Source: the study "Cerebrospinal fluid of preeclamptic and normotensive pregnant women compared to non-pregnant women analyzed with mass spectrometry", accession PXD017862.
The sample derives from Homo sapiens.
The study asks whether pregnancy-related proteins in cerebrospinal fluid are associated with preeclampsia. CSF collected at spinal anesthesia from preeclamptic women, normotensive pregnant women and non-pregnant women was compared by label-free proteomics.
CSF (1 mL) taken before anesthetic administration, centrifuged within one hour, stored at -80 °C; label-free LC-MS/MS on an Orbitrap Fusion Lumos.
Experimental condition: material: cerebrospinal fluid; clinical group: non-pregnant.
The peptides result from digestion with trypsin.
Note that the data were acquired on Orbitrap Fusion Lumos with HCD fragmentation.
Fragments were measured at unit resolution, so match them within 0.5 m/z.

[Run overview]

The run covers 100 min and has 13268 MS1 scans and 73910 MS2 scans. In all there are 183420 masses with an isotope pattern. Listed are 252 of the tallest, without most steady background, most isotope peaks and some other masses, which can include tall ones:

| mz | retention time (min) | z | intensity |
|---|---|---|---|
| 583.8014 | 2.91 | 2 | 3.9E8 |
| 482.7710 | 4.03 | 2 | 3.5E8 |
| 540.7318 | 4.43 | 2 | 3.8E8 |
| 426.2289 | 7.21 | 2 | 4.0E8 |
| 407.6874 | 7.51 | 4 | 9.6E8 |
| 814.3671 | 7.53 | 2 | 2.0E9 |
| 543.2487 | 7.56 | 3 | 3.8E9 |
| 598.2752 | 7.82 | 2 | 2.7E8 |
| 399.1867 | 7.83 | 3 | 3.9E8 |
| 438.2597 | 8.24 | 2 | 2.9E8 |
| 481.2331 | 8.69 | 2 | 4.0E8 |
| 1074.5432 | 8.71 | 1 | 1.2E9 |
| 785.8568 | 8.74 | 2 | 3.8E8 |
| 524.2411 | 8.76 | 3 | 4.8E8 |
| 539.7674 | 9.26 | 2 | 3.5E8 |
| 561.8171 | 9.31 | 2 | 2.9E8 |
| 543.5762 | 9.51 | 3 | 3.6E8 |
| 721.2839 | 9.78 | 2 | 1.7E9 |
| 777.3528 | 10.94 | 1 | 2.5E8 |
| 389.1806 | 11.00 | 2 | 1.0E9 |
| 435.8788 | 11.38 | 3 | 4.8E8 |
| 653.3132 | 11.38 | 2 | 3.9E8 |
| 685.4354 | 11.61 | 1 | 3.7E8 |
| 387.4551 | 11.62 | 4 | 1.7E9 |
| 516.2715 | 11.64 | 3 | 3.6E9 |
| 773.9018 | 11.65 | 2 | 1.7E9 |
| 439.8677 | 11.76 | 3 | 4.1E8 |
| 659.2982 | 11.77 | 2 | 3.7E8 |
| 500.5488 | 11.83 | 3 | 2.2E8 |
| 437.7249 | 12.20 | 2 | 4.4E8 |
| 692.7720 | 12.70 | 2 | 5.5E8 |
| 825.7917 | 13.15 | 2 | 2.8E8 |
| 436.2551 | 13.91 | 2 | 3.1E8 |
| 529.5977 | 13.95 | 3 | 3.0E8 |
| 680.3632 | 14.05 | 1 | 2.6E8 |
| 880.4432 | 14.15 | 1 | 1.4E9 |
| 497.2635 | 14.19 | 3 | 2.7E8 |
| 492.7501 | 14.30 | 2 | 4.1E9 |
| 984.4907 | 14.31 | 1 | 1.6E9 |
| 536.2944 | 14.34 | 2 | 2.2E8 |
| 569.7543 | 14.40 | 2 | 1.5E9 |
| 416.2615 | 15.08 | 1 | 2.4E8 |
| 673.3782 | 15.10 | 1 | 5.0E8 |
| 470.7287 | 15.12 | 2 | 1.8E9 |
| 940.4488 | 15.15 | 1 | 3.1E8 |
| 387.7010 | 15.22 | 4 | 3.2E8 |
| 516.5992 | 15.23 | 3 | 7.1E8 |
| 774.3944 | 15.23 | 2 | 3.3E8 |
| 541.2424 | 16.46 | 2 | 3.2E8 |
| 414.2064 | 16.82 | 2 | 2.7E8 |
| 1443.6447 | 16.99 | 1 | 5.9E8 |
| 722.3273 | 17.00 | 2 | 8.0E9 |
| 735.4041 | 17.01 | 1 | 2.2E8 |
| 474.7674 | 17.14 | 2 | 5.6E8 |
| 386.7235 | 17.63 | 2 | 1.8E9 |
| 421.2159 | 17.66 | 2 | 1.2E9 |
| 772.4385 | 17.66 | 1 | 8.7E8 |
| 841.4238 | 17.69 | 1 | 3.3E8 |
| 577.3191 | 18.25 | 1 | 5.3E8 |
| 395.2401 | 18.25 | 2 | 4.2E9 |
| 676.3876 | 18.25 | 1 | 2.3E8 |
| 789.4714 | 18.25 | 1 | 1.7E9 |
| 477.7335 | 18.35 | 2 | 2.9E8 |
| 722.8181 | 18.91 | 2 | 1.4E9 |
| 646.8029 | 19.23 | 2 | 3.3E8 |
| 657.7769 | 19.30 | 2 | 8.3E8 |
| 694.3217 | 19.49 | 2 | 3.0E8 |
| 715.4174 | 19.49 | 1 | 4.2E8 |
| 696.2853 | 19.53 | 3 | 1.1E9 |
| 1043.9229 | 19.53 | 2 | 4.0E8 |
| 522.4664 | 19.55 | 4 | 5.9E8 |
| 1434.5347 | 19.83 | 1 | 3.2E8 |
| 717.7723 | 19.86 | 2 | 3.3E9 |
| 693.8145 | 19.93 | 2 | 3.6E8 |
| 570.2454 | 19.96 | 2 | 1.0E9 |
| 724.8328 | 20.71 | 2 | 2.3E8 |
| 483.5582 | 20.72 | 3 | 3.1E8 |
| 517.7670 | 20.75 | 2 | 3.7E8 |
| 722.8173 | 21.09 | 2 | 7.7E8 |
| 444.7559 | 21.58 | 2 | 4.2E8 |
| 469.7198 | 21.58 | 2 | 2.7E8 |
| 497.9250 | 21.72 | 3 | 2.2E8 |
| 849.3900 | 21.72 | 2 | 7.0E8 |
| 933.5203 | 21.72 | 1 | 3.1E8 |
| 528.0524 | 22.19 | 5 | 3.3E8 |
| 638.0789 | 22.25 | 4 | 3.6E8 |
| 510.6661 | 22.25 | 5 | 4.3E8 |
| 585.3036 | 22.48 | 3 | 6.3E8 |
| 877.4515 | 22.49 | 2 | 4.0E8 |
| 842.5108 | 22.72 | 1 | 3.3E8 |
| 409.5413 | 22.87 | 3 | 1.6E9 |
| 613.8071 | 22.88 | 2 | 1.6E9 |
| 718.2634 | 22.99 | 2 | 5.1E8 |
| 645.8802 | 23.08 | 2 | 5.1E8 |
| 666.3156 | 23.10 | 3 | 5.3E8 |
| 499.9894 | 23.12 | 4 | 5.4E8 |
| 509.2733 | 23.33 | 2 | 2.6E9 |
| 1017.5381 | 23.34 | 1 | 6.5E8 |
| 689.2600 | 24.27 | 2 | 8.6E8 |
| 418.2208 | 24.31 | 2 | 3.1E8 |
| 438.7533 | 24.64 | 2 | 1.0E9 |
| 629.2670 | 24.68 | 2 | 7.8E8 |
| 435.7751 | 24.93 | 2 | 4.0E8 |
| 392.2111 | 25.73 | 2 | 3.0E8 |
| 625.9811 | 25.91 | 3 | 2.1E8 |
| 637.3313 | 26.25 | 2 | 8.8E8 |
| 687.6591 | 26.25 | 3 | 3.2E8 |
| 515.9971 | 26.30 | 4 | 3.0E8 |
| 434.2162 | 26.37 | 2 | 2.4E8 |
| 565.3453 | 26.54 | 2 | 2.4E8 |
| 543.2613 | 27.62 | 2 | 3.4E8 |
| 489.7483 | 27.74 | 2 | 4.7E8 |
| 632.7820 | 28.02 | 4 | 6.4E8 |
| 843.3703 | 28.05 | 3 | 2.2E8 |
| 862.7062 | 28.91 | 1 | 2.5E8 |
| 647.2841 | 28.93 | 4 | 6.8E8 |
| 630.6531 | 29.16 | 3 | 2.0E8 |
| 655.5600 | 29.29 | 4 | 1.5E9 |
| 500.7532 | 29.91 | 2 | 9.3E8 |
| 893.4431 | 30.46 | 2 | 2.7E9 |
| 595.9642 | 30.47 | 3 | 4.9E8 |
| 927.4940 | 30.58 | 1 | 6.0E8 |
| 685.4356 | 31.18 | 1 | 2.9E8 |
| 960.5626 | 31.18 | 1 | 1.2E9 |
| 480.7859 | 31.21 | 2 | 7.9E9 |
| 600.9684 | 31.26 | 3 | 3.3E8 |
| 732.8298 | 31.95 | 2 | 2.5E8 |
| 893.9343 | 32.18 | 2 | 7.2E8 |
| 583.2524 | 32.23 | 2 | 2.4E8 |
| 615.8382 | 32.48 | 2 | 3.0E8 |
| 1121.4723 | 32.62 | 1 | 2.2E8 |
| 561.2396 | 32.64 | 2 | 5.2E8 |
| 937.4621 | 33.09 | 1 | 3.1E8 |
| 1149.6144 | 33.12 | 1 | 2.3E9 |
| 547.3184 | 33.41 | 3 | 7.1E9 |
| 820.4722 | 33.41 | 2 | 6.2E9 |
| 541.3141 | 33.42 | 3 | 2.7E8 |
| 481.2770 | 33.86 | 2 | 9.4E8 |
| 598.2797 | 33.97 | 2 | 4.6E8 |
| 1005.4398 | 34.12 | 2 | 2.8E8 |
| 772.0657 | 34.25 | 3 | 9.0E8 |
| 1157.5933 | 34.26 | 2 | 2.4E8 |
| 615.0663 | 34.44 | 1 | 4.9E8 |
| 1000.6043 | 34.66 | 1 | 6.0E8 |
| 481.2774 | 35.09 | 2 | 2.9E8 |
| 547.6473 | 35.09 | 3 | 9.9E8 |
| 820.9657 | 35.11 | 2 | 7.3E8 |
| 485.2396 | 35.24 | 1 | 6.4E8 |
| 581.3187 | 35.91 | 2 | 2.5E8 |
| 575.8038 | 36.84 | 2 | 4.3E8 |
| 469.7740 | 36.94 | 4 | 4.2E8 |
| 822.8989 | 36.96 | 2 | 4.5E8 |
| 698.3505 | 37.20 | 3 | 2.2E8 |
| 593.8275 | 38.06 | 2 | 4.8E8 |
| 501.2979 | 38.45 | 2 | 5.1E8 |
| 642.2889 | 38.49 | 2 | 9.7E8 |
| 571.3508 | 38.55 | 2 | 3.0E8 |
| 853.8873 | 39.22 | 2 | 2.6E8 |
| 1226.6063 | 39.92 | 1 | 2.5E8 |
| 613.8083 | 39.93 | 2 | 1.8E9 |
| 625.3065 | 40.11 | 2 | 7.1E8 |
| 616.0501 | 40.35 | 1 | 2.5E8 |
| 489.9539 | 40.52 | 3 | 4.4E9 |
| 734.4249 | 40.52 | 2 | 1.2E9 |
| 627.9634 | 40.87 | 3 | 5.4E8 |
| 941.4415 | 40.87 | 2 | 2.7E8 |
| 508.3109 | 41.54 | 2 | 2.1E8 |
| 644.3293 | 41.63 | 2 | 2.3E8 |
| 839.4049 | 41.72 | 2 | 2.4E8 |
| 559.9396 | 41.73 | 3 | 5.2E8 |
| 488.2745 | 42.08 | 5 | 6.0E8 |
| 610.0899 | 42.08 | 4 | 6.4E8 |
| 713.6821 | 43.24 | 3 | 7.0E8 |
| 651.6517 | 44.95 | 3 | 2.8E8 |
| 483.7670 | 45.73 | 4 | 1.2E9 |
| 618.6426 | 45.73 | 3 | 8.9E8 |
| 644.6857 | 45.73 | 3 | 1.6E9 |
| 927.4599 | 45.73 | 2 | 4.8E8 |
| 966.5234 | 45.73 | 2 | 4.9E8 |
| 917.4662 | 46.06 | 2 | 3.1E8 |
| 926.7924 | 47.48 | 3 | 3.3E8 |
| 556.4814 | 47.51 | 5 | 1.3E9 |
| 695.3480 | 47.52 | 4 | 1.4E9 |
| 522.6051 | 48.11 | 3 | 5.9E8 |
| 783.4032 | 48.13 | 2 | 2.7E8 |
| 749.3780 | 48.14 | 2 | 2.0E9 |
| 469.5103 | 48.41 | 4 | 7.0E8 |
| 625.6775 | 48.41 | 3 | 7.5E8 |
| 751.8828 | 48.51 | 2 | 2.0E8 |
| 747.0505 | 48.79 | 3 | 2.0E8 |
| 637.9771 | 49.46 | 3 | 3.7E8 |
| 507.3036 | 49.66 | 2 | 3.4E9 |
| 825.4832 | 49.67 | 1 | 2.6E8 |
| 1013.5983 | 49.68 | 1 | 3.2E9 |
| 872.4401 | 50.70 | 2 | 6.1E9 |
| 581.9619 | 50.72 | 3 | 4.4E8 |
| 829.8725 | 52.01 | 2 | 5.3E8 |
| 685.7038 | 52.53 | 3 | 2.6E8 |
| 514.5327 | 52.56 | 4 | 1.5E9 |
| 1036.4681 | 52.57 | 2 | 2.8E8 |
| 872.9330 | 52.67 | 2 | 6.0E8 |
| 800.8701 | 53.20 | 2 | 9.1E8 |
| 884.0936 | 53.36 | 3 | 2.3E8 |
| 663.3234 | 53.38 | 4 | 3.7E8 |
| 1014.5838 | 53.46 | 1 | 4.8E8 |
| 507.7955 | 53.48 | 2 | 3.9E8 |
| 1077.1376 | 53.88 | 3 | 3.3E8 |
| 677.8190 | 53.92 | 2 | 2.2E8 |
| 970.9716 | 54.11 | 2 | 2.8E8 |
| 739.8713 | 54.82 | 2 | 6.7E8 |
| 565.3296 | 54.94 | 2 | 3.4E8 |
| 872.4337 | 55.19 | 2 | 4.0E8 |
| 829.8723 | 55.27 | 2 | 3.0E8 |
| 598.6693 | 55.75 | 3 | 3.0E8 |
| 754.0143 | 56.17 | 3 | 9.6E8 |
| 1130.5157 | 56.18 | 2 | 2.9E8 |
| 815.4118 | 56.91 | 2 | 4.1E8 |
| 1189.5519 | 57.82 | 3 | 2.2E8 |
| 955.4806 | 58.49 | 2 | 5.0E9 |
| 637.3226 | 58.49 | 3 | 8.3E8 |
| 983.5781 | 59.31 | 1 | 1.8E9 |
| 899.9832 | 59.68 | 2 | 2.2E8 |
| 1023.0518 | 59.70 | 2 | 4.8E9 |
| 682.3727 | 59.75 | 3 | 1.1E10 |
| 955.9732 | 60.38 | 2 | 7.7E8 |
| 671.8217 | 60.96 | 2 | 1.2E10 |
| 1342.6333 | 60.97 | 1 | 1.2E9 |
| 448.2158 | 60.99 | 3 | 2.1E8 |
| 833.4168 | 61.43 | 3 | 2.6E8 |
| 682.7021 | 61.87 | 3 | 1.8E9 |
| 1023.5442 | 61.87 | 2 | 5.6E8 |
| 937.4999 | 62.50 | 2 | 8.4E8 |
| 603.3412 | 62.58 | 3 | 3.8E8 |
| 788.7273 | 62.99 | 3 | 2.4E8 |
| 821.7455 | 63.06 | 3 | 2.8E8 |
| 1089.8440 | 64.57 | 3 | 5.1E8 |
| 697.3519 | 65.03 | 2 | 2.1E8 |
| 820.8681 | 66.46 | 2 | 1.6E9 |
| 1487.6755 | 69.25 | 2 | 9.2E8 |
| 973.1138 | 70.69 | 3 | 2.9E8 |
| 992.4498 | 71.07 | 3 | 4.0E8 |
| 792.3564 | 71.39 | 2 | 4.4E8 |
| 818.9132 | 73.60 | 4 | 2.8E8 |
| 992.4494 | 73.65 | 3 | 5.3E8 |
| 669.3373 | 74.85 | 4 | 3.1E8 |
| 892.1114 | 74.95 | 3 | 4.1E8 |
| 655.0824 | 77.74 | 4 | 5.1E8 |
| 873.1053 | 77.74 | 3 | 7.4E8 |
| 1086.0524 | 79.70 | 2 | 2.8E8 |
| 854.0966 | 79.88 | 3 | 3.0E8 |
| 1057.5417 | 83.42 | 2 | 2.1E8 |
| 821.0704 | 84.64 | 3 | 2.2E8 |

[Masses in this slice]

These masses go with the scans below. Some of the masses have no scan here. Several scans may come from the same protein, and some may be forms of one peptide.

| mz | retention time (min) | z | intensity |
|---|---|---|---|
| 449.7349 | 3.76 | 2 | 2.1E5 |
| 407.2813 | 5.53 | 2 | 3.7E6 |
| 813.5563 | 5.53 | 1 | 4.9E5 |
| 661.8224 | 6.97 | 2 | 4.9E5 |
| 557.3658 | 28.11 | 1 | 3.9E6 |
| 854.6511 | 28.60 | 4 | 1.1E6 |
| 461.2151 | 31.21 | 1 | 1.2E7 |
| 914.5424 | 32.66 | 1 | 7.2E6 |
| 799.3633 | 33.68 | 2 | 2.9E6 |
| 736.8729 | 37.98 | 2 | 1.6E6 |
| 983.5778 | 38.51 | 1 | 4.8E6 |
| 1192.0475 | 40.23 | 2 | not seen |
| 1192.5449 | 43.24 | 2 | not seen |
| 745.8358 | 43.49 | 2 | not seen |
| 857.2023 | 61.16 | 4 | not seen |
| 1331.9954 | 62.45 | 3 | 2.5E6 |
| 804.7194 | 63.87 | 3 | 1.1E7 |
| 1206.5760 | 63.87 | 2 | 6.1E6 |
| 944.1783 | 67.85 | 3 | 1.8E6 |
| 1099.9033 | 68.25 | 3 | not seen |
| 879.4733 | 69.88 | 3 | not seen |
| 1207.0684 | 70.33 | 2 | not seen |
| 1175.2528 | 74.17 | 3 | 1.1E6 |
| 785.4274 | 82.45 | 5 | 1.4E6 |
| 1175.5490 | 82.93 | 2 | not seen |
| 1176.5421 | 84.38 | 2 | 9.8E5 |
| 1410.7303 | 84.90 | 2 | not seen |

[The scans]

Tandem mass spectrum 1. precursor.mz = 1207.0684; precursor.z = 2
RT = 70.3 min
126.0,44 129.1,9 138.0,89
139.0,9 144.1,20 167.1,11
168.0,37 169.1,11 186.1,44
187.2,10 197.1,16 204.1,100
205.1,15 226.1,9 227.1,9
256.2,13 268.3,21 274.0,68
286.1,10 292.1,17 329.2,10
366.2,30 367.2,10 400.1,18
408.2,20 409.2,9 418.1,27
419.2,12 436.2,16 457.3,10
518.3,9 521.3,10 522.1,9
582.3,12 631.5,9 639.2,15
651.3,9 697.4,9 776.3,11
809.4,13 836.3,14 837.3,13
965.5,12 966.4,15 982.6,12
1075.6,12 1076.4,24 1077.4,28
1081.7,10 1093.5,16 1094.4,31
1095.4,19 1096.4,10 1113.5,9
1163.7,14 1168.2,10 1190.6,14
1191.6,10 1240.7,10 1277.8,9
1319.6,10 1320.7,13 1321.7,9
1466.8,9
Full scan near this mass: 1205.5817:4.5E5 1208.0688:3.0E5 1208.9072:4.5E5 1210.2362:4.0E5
Peptide: VSVLC[Carbamidomethyl]QENYLIQ[Deamidated]EGEEITC[Carbamidomethyl]K (0.15) / VSVLC[Carbamidomethyl]Q[Deamidated]ENYLIQEGEEITC[Carbamidomethyl]K (0.15) / VSVLC[Carbamidomethyl]QEN[Deamidated]YLIQEGEEITC[Carbamidomethyl]K (0.05)
Too few site-determining ions to place the modification firmly.
Protein: Complement factor H (CFH, P08603), if the peptide is right
Fragment annotation under the best match:
y1-H2O 129.1
b3-H2O 268.3
b3 286.1
y3 408.2
y4 521.3
y7 836.3
y8 965.5
b9-H2O 1075.6
b9-NH3 or y9-H2O 1076.4
y9-NH3 1077.4
b9 1093.5
y9 1094.4
y9 isotope 1095.4
y10-NH3 1190.6
y10-NH3 isotope 1191.6
b11 1319.6
y11 1320.7
y11 isotope 1321.7

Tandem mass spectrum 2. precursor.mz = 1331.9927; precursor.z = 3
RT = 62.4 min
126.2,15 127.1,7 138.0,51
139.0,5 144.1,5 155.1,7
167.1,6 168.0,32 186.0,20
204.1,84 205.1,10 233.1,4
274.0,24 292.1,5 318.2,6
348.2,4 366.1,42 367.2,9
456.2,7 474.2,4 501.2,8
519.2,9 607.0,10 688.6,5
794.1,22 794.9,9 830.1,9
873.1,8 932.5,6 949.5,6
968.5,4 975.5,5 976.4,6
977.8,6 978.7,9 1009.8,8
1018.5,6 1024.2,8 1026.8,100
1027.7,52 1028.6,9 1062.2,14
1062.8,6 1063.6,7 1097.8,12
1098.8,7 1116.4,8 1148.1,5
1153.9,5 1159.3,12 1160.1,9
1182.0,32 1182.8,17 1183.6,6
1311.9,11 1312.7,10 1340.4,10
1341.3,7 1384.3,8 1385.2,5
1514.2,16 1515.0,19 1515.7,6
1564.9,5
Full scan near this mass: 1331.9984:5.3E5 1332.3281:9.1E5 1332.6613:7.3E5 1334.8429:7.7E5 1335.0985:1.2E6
Peptide: GPYSNPYSTPYSGPYPAAAPPLSAPN[Deamidated]YPTISRPLIC[Carbamidomethyl]R (0.45) / GPYSNPYSTPYSGPYPAAAPPLSAPNYPTISRPLIC[Carbamidomethyl]R picked at isotope +1 (0.35)
Protein: Fibulin-5 (FBLN5, Q9UBX5)
Fragment annotation under the best match:
b2 155.1
y2++ 168.0
b5-H2O 501.2
b5 519.2
y10++ 607.0
y11++ 688.6
y14++ 830.1
b9-H2O 949.5
y27+++ 977.8
y17++ 978.7
y18++ 1026.8
y19++ 1062.8
y20++ or y9-H2O 1097.8
y32+++ or b23-H2O++ 1159.3
y22++ 1182.0
y26++ 1384.3
y28++ 1514.2
y29++ 1564.9

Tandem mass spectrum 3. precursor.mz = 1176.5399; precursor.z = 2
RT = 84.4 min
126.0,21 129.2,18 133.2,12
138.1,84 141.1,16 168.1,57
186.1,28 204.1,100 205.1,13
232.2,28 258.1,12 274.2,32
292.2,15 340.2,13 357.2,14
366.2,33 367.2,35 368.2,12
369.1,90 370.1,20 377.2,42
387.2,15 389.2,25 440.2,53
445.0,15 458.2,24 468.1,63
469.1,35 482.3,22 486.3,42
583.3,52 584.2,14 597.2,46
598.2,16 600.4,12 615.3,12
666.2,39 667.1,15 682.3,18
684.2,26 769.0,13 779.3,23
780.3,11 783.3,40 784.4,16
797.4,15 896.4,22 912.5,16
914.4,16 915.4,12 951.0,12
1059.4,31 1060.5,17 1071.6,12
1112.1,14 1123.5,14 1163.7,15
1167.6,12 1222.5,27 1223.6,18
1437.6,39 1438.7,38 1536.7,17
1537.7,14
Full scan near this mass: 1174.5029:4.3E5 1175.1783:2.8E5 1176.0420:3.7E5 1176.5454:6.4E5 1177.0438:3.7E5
Peptide: EPC[Carbamidomethyl]VESLVSQYFQ[Deamidated]TVTDYGK picked at isotope +1 (0.85)
Protein: Apolipoprotein A-II (APOA2, P02652)
Fragment annotation:
y2-H2O 186.1
y2 204.1
y3 367.2
y3 isotope 368.2
b3-H2O 369.1
b3-H2O isotope 370.1
b3 387.2
a4 458.2
b4-H2O 468.1
y4 482.3
b4 486.3
y5 583.3
y5 isotope 584.2
b5-H2O 597.2
b5-H2O isotope 598.2
b5 615.3
y6 682.3
b6-H2O 684.2
y13++ 769.0
y7 783.3
y7 isotope 784.4
b7-H2O 797.4
b8-H2O 896.4
y8 912.5
b8 914.4
y9 1059.4
y9 isotope 1060.5
y10 1222.5
y10 isotope 1223.6
y12 1437.6
y12 isotope 1438.7
y13 1536.7
y13 isotope 1537.7

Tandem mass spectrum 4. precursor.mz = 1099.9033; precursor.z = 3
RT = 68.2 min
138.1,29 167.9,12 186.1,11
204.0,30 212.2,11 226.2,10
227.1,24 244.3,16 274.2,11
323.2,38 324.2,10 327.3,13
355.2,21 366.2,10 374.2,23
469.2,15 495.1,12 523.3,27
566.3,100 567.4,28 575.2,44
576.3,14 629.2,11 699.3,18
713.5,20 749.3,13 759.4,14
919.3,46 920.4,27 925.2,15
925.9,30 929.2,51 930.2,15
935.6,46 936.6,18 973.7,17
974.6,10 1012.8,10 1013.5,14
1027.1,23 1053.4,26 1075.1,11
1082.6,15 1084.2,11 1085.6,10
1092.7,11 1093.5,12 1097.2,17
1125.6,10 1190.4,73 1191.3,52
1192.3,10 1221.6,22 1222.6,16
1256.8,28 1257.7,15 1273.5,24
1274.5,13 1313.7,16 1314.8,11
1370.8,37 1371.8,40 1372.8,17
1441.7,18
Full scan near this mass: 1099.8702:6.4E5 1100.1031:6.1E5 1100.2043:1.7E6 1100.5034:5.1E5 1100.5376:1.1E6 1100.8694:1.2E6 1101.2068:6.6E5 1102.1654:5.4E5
Peptide: no confident match

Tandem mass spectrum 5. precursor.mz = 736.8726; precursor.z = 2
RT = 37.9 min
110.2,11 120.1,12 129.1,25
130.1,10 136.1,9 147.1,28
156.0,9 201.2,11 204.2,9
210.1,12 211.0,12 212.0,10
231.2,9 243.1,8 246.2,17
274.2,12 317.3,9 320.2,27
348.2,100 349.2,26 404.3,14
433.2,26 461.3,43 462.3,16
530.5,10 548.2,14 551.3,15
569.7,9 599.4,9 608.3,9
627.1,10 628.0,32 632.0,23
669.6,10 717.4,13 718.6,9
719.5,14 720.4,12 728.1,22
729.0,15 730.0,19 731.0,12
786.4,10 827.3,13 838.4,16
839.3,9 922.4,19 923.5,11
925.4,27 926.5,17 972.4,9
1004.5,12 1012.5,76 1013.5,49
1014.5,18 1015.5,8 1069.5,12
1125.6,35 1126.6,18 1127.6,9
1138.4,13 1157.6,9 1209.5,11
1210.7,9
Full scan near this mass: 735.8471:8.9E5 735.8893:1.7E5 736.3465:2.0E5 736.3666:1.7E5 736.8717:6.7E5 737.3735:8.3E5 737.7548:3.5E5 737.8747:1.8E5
Peptide: [Gln->pyro-Glu]-QVHLSSGTEFSAVK (0.99)
Protein: Contactin-associated protein-like 4 (CNTNAP4, Q9C0A0)
Fragment annotation:
H immonium 110.2
F immonium 120.1
y1-H2O 129.1
y1 147.1
y2 246.2
y3 317.3
a3 320.2
b3 348.2
y4 404.3
a4 433.2
b4 461.3
b4 isotope 462.3
b5 548.2
y5 551.3
y12++ 632.0
p-H2O++ 728.1
y8 838.4
y8 isotope 839.3
b9 922.4
b9 isotope 923.5
y9 925.4
y9 isotope 926.5
y10 1012.5
y10 isotope 1013.5
b10 1069.5
y11 1125.6
y11 isotope 1126.6
b11-H2O 1138.4
b12-H2O 1209.5
b12-H2O isotope 1210.7

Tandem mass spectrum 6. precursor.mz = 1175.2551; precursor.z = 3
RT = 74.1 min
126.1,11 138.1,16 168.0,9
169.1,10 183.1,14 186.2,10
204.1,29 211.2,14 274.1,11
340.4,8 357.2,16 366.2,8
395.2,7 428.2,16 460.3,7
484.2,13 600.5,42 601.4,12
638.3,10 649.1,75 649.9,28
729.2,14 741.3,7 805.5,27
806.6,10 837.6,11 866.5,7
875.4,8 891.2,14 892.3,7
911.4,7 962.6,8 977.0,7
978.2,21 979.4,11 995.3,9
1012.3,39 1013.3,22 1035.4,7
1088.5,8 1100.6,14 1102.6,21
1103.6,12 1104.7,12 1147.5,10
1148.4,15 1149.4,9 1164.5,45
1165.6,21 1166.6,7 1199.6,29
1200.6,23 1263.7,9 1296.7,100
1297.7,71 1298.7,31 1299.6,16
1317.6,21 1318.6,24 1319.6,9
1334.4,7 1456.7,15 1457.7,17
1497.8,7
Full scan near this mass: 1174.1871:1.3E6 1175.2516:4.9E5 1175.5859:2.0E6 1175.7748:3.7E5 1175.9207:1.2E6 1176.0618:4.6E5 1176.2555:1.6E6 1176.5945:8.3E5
Peptide: C[Carbamidomethyl]TEEGKWSPELPVC[Carbamidomethyl]APIIC[Carbamidomethyl]PPPSIPTFATLR (0.90)
Protein: Beta-2-glycoprotein 1 (APOH, P02749)
Fragment annotation:
y4 460.3
y11++ 600.5
y12++ 649.1
y7 805.5
y7 isotope 806.6
b14++ 837.6
b7 891.2
b7 isotope 892.3
b17++ 978.2
y29+++ 1088.5
y10 1102.6
y10 isotope 1103.6
y11 1199.6
y11 isotope 1200.6
y12 1296.7
y12 isotope 1297.7
b11 1317.6
y13 1456.7

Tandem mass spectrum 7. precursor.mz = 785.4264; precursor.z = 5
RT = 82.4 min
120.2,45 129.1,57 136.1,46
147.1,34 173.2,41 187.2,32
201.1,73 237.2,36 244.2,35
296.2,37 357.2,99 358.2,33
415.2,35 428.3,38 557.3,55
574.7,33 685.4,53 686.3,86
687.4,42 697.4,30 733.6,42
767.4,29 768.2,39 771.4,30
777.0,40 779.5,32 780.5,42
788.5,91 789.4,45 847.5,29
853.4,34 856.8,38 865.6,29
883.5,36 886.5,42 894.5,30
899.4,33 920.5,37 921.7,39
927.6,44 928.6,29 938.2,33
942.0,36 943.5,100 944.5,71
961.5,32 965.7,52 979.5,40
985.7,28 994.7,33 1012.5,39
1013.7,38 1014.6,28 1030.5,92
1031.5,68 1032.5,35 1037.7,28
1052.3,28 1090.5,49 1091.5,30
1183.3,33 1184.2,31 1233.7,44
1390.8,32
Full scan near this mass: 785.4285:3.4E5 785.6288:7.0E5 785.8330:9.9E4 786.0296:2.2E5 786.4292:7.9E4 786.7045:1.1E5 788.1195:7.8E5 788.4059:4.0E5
Peptide: LSITGTYDLKSVLGQLGITKVFSN[Deamidated]GADLSGVTEEAPLK (0.30) / LSITGTYDLKSVLGQ[Deamidated]LGITKVFSNGADLSGVTEEAPLK (0.10) / LSITGTYDLKSVLGQLGITKVFSNGADLSGVTEEAPLK picked at isotope +1 (0.05)
Protein: Alpha-1-antitrypsin (SERPINA1, P01009), if the peptide is right
Fragment annotation under the best match:
F immonium 120.2
y1-H2O 129.1
Y immonium 136.1
y1 147.1
a2 173.2
b2 201.1
b3-H2O 296.2
y3 357.2
y3 isotope 358.2
b4 415.2
y4 428.3
y5 557.3
y6 686.3
y6 isotope 687.4
b20+++ 697.4
y8 886.5
y9 943.5
y9 isotope 944.5
y10 1030.5
y10 isotope 1031.5
b27++ 1390.8

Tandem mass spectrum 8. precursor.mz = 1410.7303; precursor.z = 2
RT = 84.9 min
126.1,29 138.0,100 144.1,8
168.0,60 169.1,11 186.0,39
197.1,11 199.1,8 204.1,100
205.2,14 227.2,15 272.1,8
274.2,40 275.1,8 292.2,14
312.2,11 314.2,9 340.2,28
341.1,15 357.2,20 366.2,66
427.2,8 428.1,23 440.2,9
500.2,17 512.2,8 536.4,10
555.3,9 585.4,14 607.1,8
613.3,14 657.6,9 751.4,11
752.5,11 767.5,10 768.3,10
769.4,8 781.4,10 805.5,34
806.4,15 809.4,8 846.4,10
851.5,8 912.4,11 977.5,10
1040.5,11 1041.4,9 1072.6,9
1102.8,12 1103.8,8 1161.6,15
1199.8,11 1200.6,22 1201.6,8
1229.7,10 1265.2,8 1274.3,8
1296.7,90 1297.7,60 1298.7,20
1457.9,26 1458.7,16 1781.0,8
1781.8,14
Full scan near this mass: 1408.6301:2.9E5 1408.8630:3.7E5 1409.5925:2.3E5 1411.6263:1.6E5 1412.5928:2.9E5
Peptide: no reliable match

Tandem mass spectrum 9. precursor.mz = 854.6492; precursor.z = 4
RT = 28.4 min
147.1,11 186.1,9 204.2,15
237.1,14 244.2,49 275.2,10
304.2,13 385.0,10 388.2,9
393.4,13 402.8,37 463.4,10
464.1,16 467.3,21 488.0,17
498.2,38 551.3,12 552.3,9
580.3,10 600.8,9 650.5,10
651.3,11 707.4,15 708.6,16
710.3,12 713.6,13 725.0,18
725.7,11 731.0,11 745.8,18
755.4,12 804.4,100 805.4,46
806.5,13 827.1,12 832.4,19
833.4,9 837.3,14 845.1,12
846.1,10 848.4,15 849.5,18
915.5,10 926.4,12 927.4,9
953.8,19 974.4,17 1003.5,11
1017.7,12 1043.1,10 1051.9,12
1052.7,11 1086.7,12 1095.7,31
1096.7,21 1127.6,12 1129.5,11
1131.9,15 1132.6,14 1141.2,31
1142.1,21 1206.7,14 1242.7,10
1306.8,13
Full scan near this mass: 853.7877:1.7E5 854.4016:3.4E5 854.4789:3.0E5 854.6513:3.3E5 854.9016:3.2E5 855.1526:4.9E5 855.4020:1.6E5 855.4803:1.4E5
Peptide: AALHPSHPDPVTVTGHVTESSC[Carbamidomethyl]MAQPGTDATSR picked at isotope +1 (0.85)
Protein: Contactin-associated protein-like 4 (CNTNAP4, Q9C0A0)
Fragment annotation:
y2-H2O 244.2
y5++ 275.2
y8++ 402.8
y6 650.5
y7 707.4
y8 804.4
y8 isotope 805.4
y9-NH3 915.5
b9 926.4
b19++ 974.4
y10 1003.5
b20++ 1017.7
b31+++ or b21-H2O++ 1051.9
b22++ 1141.2
b23++ 1206.7

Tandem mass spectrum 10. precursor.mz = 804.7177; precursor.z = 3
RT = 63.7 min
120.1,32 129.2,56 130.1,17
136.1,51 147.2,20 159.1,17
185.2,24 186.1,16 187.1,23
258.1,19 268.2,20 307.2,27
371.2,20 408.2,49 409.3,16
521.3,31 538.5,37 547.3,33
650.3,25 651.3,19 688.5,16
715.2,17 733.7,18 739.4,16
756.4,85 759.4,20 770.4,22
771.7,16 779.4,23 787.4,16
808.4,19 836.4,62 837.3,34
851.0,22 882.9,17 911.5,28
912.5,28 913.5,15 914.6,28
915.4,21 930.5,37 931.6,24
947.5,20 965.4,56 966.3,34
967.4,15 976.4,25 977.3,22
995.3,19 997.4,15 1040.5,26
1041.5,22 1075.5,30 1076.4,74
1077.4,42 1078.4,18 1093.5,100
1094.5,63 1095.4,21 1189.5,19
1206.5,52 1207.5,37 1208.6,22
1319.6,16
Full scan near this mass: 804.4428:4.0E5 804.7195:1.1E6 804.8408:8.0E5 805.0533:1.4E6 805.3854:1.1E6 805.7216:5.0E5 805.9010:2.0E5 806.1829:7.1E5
Peptide: VSVLC[Carbamidomethyl]QENYLIQEGEEITC[Carbamidomethyl]K (0.99)
Protein: Complement factor H (CFH, P08603)
Fragment annotation:
y1-H2O 129.2
Y immonium 136.1
y1 147.2
a2 159.1
b2 187.1
a3 258.1
b3-H2O 268.2
y2 307.2
a4 371.2
y3 408.2
y3 isotope 409.3
y4 521.3
y9++ or b9++ 547.3
y5 650.3
y6 779.4
b14-H2O++ 808.4
y7 836.4
y7 isotope 837.3
b8 930.5
b8 isotope 931.6
y8-H2O 947.5
y8 965.4
y8 isotope 966.3
b9-H2O or y9-H2O 1075.5
b9-NH3 or y9-NH3 1076.4
y9 or b9 1093.5
y10 or b10 1206.5
y11 or b11 1319.6

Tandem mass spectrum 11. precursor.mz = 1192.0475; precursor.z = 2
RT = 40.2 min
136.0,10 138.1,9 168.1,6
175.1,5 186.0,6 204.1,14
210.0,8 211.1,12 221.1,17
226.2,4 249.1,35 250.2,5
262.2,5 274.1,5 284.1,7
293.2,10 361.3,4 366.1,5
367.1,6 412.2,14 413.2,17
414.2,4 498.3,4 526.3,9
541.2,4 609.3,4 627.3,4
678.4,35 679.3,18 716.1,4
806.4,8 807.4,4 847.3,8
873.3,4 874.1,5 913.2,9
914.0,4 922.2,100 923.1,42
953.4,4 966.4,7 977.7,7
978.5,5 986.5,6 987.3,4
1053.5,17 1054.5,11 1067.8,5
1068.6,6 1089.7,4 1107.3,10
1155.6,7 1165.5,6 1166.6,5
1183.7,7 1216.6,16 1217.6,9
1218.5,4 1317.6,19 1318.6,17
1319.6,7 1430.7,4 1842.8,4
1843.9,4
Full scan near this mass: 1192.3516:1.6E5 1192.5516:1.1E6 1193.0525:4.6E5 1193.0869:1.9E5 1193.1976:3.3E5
Peptide: TFYEPGEEITYSC[Carbamidomethyl]KPGYVSR (0.99)
Protein: Beta-2-glycoprotein 1 (APOH, P02749)
Fragment annotation:
Y immonium 136.0
y1 175.1
a2 221.1
b2 249.1
y2 262.2
y3 361.3
b3 412.2
b4 541.2
y6 678.4
y6 isotope 679.3
y16-H2O++ 913.2
y16++ 922.2
b8 953.4
y8 966.4
y17++ 986.5
y9 1053.5
y9 isotope 1054.5
y10 1216.6
y10 isotope 1217.6
y11 1317.6
y11 isotope 1318.6
y12 1430.7

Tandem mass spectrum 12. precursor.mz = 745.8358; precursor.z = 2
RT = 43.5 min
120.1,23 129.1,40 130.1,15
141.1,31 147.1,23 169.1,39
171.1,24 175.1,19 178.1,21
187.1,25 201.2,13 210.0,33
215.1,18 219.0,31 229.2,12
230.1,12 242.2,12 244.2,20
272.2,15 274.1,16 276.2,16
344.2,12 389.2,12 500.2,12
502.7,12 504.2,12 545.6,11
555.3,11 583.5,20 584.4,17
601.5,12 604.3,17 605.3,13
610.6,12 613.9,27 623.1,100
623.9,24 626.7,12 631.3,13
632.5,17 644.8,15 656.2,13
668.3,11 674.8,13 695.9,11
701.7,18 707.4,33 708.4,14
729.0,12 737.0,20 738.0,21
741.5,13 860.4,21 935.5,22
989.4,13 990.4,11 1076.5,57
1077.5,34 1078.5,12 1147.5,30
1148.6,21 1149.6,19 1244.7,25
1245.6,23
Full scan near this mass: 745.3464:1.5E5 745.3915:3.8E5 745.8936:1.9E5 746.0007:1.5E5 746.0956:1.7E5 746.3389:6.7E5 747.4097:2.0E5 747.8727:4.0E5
Peptide: DMPASEDLQDLQ[Deamidated]K (0.99)
Protein: Selenoprotein P (SELENOP, P49908)
Fragment annotation:
y1-H2O 129.1
y1 147.1
a2 219.0
y2 276.2
b3 344.2
y3 389.2
y4 504.2
y11++ 623.1
b6 631.3
p-H2O++ 737.0
y7 860.4
y8 989.4
y9 1076.5
y9 isotope 1077.5
y10 1147.5
y10 isotope 1148.6
y11 1244.7
y11 isotope 1245.6

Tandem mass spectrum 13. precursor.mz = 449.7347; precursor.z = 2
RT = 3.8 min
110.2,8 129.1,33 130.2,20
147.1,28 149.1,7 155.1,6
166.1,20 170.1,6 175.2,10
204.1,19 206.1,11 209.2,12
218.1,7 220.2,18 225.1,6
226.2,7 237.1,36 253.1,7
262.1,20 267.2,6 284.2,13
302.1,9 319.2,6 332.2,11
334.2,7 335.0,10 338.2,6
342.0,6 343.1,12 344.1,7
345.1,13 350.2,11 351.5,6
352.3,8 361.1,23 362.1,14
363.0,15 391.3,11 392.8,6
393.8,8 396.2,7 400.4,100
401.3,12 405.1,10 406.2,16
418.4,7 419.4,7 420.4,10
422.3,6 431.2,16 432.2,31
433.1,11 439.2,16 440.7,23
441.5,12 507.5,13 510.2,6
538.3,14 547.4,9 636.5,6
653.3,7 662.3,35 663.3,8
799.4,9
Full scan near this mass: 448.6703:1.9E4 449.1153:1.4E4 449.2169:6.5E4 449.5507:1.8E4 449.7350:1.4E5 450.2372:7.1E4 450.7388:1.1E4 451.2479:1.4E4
Peptide: VHDSVVDK (0.99)
Protein: Transcobalamin-2 (TCN2, P20062)
Fragment annotation:
y1-H2O 129.1
y1 147.1
b2 237.1
y2 262.1
b3-H2O 334.2
b3 352.3
y3 361.1
y7++ 400.4
b4 439.2
p-H2O++ 440.7
a5 510.2
b5 538.3
y5 547.4
y6 662.3
y6 isotope 663.3
y7 799.4

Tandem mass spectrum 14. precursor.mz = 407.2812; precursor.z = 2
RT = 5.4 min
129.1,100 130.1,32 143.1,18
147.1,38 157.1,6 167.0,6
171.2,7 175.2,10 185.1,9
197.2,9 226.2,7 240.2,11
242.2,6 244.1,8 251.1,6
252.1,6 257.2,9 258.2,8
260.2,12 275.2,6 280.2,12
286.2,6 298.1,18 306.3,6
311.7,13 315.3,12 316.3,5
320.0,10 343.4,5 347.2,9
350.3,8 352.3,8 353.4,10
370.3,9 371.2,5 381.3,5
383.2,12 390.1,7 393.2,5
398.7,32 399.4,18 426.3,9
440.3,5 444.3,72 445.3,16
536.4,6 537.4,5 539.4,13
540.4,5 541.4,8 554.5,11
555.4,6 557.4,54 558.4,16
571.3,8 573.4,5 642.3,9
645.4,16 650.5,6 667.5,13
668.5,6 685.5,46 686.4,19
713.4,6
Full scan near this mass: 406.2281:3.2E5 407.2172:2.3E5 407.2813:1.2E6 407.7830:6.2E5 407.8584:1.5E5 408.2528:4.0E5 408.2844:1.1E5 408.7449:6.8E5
Peptide: KKLPSLK (0.99)
Protein: Seizure 6-like protein (SEZ6L, Q9BYH1)
Fragment annotation:
y1-H2O 129.1
y1 147.1
b2-NH3 240.2
y2-H2O 242.2
b2 257.2
y2 260.2
y3 347.2
b3-H2O 352.3
b3 370.3
p-H2O++ 398.7
y4 444.3
y4 isotope 445.3
b5-H2O 536.4
y5-H2O 539.4
b5 554.5
y5 557.4
y5 isotope 558.4
b6-NH3 650.5
b6 667.5
y6 685.5
y6 isotope 686.4

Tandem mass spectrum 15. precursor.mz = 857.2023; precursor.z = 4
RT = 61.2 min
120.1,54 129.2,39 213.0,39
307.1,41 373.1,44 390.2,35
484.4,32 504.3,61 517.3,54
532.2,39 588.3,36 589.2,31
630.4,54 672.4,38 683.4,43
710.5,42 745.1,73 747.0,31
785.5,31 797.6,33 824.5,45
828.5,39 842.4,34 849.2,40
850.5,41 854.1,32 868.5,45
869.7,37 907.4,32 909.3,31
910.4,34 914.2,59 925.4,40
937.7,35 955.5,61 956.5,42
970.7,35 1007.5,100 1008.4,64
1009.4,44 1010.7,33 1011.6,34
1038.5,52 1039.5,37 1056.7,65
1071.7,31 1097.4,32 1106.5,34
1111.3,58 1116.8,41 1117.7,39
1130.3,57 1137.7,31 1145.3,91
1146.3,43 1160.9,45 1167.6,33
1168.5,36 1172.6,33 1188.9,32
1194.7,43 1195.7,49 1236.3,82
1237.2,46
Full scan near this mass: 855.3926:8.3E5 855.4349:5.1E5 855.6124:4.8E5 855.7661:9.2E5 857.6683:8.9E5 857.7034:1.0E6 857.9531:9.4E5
Peptide: KGANLLLSASPDFGDIAVSHVGAVVPTHGFSSFK (0.99)
Protein: Soluble calcium-activated nucleotidase 1 (CANT1, Q8WVQ1)
Fragment annotation:
F immonium 120.1
b3++ or y1-H2O 129.2
b5 484.4
y6 672.4
b7 710.5
b9 868.5
y8 910.4
y18++ 914.2
b10 955.5
b10 isotope 956.5
y19++ 970.7
y9 1007.5
y9 isotope 1008.4
y21++ 1056.7
y10 1106.5
b23++ 1111.3
y22++ 1130.3
b24++ 1160.9
b12 1167.6
y24++ 1236.3

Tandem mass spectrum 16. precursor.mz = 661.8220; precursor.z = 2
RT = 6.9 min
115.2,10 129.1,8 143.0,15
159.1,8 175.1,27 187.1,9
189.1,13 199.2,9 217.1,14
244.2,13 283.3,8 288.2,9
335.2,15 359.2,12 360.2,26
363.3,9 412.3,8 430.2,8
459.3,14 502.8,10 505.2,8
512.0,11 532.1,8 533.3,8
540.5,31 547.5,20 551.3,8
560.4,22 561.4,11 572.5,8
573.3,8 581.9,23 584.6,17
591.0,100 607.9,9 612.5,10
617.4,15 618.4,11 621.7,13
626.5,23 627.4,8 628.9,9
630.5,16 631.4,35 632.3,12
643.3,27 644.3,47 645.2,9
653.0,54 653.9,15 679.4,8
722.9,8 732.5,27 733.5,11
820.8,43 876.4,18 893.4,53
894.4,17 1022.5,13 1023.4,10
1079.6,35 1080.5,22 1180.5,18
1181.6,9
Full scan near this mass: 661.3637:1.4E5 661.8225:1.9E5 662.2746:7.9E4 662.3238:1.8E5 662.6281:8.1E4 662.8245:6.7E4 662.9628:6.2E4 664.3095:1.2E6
Peptide: unassigned

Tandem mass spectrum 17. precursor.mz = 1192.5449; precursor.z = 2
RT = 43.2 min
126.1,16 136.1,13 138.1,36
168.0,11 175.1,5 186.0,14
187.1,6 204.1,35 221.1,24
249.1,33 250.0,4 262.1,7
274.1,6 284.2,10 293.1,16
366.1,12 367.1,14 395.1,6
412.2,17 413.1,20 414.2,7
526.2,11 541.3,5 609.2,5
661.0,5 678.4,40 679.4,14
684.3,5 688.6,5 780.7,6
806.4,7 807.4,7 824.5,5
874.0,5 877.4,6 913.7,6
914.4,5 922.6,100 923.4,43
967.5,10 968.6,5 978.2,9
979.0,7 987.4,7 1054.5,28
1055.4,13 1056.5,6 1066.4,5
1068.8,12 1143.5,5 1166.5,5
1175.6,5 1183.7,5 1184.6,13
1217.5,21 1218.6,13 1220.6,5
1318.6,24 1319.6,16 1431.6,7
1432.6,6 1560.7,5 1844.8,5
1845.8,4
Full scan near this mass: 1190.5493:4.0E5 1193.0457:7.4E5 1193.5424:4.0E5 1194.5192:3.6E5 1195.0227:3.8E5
Peptide: no reliable match

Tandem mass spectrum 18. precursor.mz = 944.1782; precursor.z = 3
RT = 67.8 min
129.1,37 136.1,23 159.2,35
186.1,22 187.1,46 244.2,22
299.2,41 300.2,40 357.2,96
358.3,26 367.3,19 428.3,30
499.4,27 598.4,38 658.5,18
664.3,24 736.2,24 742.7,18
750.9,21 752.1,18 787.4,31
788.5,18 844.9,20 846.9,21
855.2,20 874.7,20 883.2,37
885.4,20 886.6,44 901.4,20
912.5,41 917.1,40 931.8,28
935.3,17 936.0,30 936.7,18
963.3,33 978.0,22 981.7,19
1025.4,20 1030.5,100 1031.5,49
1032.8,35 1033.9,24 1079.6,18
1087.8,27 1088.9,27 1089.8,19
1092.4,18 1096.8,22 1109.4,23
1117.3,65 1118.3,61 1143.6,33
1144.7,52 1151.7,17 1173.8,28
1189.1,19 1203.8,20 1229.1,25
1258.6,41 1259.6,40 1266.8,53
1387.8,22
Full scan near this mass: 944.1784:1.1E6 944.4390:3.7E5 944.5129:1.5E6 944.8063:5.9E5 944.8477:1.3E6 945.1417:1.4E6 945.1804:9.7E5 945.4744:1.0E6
Peptide: SVLGQLGITKVFSNGADLSGVTEEAPLK (0.99)
Protein: Alpha-1-antitrypsin (SERPINA1, P01009)
Fragment annotation:
y1-H2O 129.1
a2 159.2
b2 187.1
y3 or b4 357.2
y4 428.3
b10++ 499.4
b6 598.4
y15++ 750.9
y7 787.4
y7 isotope 788.5
y8 886.6
b18++ 901.4
y19++ 981.7
y10 1030.5
y10 isotope 1031.5
y21-H2O++ or b11-NH3 1079.6
y21++ 1088.9
b11 1096.8
y22++ 1117.3
y11 1143.6
y23++ 1173.8
y12 1258.6
y12 isotope 1259.6

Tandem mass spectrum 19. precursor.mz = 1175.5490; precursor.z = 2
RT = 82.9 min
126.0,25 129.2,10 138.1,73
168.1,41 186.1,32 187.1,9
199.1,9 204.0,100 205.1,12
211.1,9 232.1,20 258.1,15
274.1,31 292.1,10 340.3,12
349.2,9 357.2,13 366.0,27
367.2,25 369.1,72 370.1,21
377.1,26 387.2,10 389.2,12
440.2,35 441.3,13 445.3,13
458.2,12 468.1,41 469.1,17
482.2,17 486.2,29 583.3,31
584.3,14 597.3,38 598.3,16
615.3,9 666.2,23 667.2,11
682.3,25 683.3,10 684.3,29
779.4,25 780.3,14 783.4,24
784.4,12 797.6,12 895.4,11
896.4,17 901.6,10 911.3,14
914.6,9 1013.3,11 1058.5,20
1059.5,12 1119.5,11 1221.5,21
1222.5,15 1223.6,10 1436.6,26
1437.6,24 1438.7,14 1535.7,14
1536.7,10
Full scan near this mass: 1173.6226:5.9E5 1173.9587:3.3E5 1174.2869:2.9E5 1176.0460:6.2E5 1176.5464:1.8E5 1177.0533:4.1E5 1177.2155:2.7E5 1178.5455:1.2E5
Peptide: EPC[Carbamidomethyl]VESLVSQYFQTVTDYGK (0.99)
Protein: Apolipoprotein A-II (APOA2, P02652)
Fragment annotation:
y1-H2O 129.2
y2-H2O 186.1
a2 199.1
y2 204.0
y3-H2O 349.2
b3-H2O 369.1
b3-H2O isotope 370.1
b3 387.2
a4 458.2
b4-H2O 468.1
b4-H2O isotope 469.1
y4 482.2
b4 486.2
y5 583.3
y5 isotope 584.3
b5-H2O 597.3
b5-H2O isotope 598.3
b5 615.3
y6 682.3
y6 isotope 683.3
b6-H2O 684.3
y7 783.4
y7 isotope 784.4
b8-H2O 896.4
y8 911.3
y9 1058.5
y9 isotope 1059.5
y10 1221.5
y10 isotope 1222.5
y12 1436.6
y12 isotope 1437.6
y13 1535.7
y13 isotope 1536.7

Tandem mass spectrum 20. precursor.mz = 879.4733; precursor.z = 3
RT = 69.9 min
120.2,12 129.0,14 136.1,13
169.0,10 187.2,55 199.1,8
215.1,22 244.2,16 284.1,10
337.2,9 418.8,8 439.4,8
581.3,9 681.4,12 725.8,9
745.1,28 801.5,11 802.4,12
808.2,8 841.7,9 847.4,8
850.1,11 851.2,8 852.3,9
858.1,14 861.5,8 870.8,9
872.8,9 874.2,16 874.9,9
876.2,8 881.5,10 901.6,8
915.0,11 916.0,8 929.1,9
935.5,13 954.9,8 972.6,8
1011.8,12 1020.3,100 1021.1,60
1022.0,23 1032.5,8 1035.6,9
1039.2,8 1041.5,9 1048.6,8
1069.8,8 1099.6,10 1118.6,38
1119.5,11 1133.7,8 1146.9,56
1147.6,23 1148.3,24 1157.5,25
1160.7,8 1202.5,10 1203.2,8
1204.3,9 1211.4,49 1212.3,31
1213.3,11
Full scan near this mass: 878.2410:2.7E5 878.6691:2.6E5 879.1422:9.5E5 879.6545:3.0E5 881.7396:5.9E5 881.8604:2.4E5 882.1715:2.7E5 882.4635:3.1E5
Peptide: TLEGPVPLEVIVIDQ[Deamidated]N[Deamidated]DNRPIFR (0.55) / TLEGPVPLEVIVIDQN[Deamidated]DNRPIFR picked at isotope +1 (0.15) / TLEGPVPLEVIVIDQ[Deamidated]NDN[Deamidated]RPIFR (0.15)
Protein: Cadherin-13 (CDH13, P55290)
Fragment annotation under the best match:
F immonium 120.2
a2 187.2
b2 215.1
y9++ 581.3
y12++ 745.1
y13++ 801.5
y6 802.4
y21+++ 808.2
y17++ 1020.3
y8 1032.5
b10 1035.6
y19++ 1118.6
y20++ 1146.9
y21++ 1211.4

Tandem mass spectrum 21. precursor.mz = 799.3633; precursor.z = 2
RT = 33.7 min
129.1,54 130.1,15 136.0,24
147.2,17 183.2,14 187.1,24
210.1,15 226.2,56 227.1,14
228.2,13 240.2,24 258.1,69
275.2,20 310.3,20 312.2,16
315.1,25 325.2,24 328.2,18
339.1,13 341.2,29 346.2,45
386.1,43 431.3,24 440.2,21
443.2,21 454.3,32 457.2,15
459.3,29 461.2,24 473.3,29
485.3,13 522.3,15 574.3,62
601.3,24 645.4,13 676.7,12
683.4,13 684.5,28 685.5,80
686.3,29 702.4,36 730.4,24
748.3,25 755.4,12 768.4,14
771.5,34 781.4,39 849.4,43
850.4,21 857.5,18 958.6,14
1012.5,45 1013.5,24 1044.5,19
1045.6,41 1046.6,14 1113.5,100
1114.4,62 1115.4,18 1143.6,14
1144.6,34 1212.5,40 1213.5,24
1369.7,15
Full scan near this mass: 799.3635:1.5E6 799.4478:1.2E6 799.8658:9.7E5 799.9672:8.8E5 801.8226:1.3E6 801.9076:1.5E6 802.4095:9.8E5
Peptide: AGEQVTYTCATYYK (0.99)
Protein: Complement factor H (CFH, P08603)
Fragment annotation:
b2 129.1
Y immonium 136.0
y1 147.2
b3-H2O 240.2
b3 258.1
y2 310.3
b4 386.1
a5 457.2
y3 473.3
b5 485.3
y4 574.3
y5 645.4
y6-H2O 730.4
y6 748.3
y7 849.4
b8 850.4
y8 1012.5
y8 isotope 1013.5
y9 1113.5
y9 isotope 1114.4
y10 1212.5
y10 isotope 1213.5

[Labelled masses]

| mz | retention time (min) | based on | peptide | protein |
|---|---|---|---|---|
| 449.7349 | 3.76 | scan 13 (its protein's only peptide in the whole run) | VHDSVVDK | TCN2 (rests on one peptide) |
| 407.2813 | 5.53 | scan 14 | KKLPSLK | SEZ6L |
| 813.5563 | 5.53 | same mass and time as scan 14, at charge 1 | KKLPSLK | SEZ6L |
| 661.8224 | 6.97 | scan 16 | not assigned | - |
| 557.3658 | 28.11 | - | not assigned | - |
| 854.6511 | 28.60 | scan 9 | AALHPSHPDPVTVTGHVTESSC[Carbamidomethyl]MAQPGTDATSR picked at isotope +1 | CNTNAP4 |
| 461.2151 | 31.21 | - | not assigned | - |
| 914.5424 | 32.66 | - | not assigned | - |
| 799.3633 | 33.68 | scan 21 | AGEQVTYTCATYYK | CFH |
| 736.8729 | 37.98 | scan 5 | [Gln->pyro-Glu]-QVHLSSGTEFSAVK | CNTNAP4 |
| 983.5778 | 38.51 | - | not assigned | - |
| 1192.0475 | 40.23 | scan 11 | TFYEPGEEITYSC[Carbamidomethyl]KPGYVSR | APOH |
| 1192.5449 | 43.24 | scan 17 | not assigned | - |
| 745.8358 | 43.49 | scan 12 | DMPASEDLQDLQ[Deamidated]K | SELENOP |
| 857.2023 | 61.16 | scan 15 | KGANLLLSASPDFGDIAVSHVGAVVPTHGFSSFK | CANT1 |
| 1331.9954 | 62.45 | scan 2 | GPYSNPYSTPYSGPYPAAAPPLSAPN[Deamidated]YPTISRPLIC[Carbamidomethyl]R (modification uncertain) | FBLN5 |
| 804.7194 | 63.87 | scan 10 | VSVLC[Carbamidomethyl]QENYLIQEGEEITC[Carbamidomethyl]K | CFH |
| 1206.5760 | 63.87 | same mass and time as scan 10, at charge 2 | VSVLC[Carbamidomethyl]QENYLIQEGEEITC[Carbamidomethyl]K | CFH |
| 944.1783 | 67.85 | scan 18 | SVLGQLGITKVFSNGADLSGVTEEAPLK | SERPINA1 |
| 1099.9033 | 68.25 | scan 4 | not assigned | - |
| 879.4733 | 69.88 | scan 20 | TLEGPVPLEVIVIDQ[Deamidated]N[Deamidated]DNRPIFR (modification uncertain) | CDH13 |
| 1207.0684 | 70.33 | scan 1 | VSVLC[Carbamidomethyl]QENYLIQ[Deamidated]EGEEITC[Carbamidomethyl]K (only a guess) | CFH, if the peptide is right |
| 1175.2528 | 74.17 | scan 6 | C[Carbamidomethyl]TEEGKWSPELPVC[Carbamidomethyl]APIIC[Carbamidomethyl]PPPSIPTFATLR | APOH |
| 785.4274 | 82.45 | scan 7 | LSITGTYDLKSVLGQLGITKVFSN[Deamidated]GADLSGVTEEAPLK (only a guess) | SERPINA1, if the peptide is right |
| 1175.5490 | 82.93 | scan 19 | EPC[Carbamidomethyl]VESLVSQYFQTVTDYGK | APOA2 |
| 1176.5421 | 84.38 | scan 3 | EPC[Carbamidomethyl]VESLVSQYFQ[Deamidated]TVTDYGK picked at isotope +1 | APOA2 |
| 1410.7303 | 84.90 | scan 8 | not assigned | - |

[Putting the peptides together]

- Scans 5 and 9: 2 peptides of Contactin-associated protein-like 4 (CNTNAP4, Q9C0A0). These scans cover residues 1126-1139 and 1181-1213 of its 1308 residues.
- Scans 6 and 11: 2 peptides of Beta-2-glycoprotein 1 (APOH, P02749). These scans cover residues 39-58 and 124-154 of its 345 residues.
- Scans 10 and 21: 2 peptides of Complement factor H (CFH, P08603). These scans cover residues 835-854 and 1010-1023 of its 1231 residues. Scan 1 may belong here too.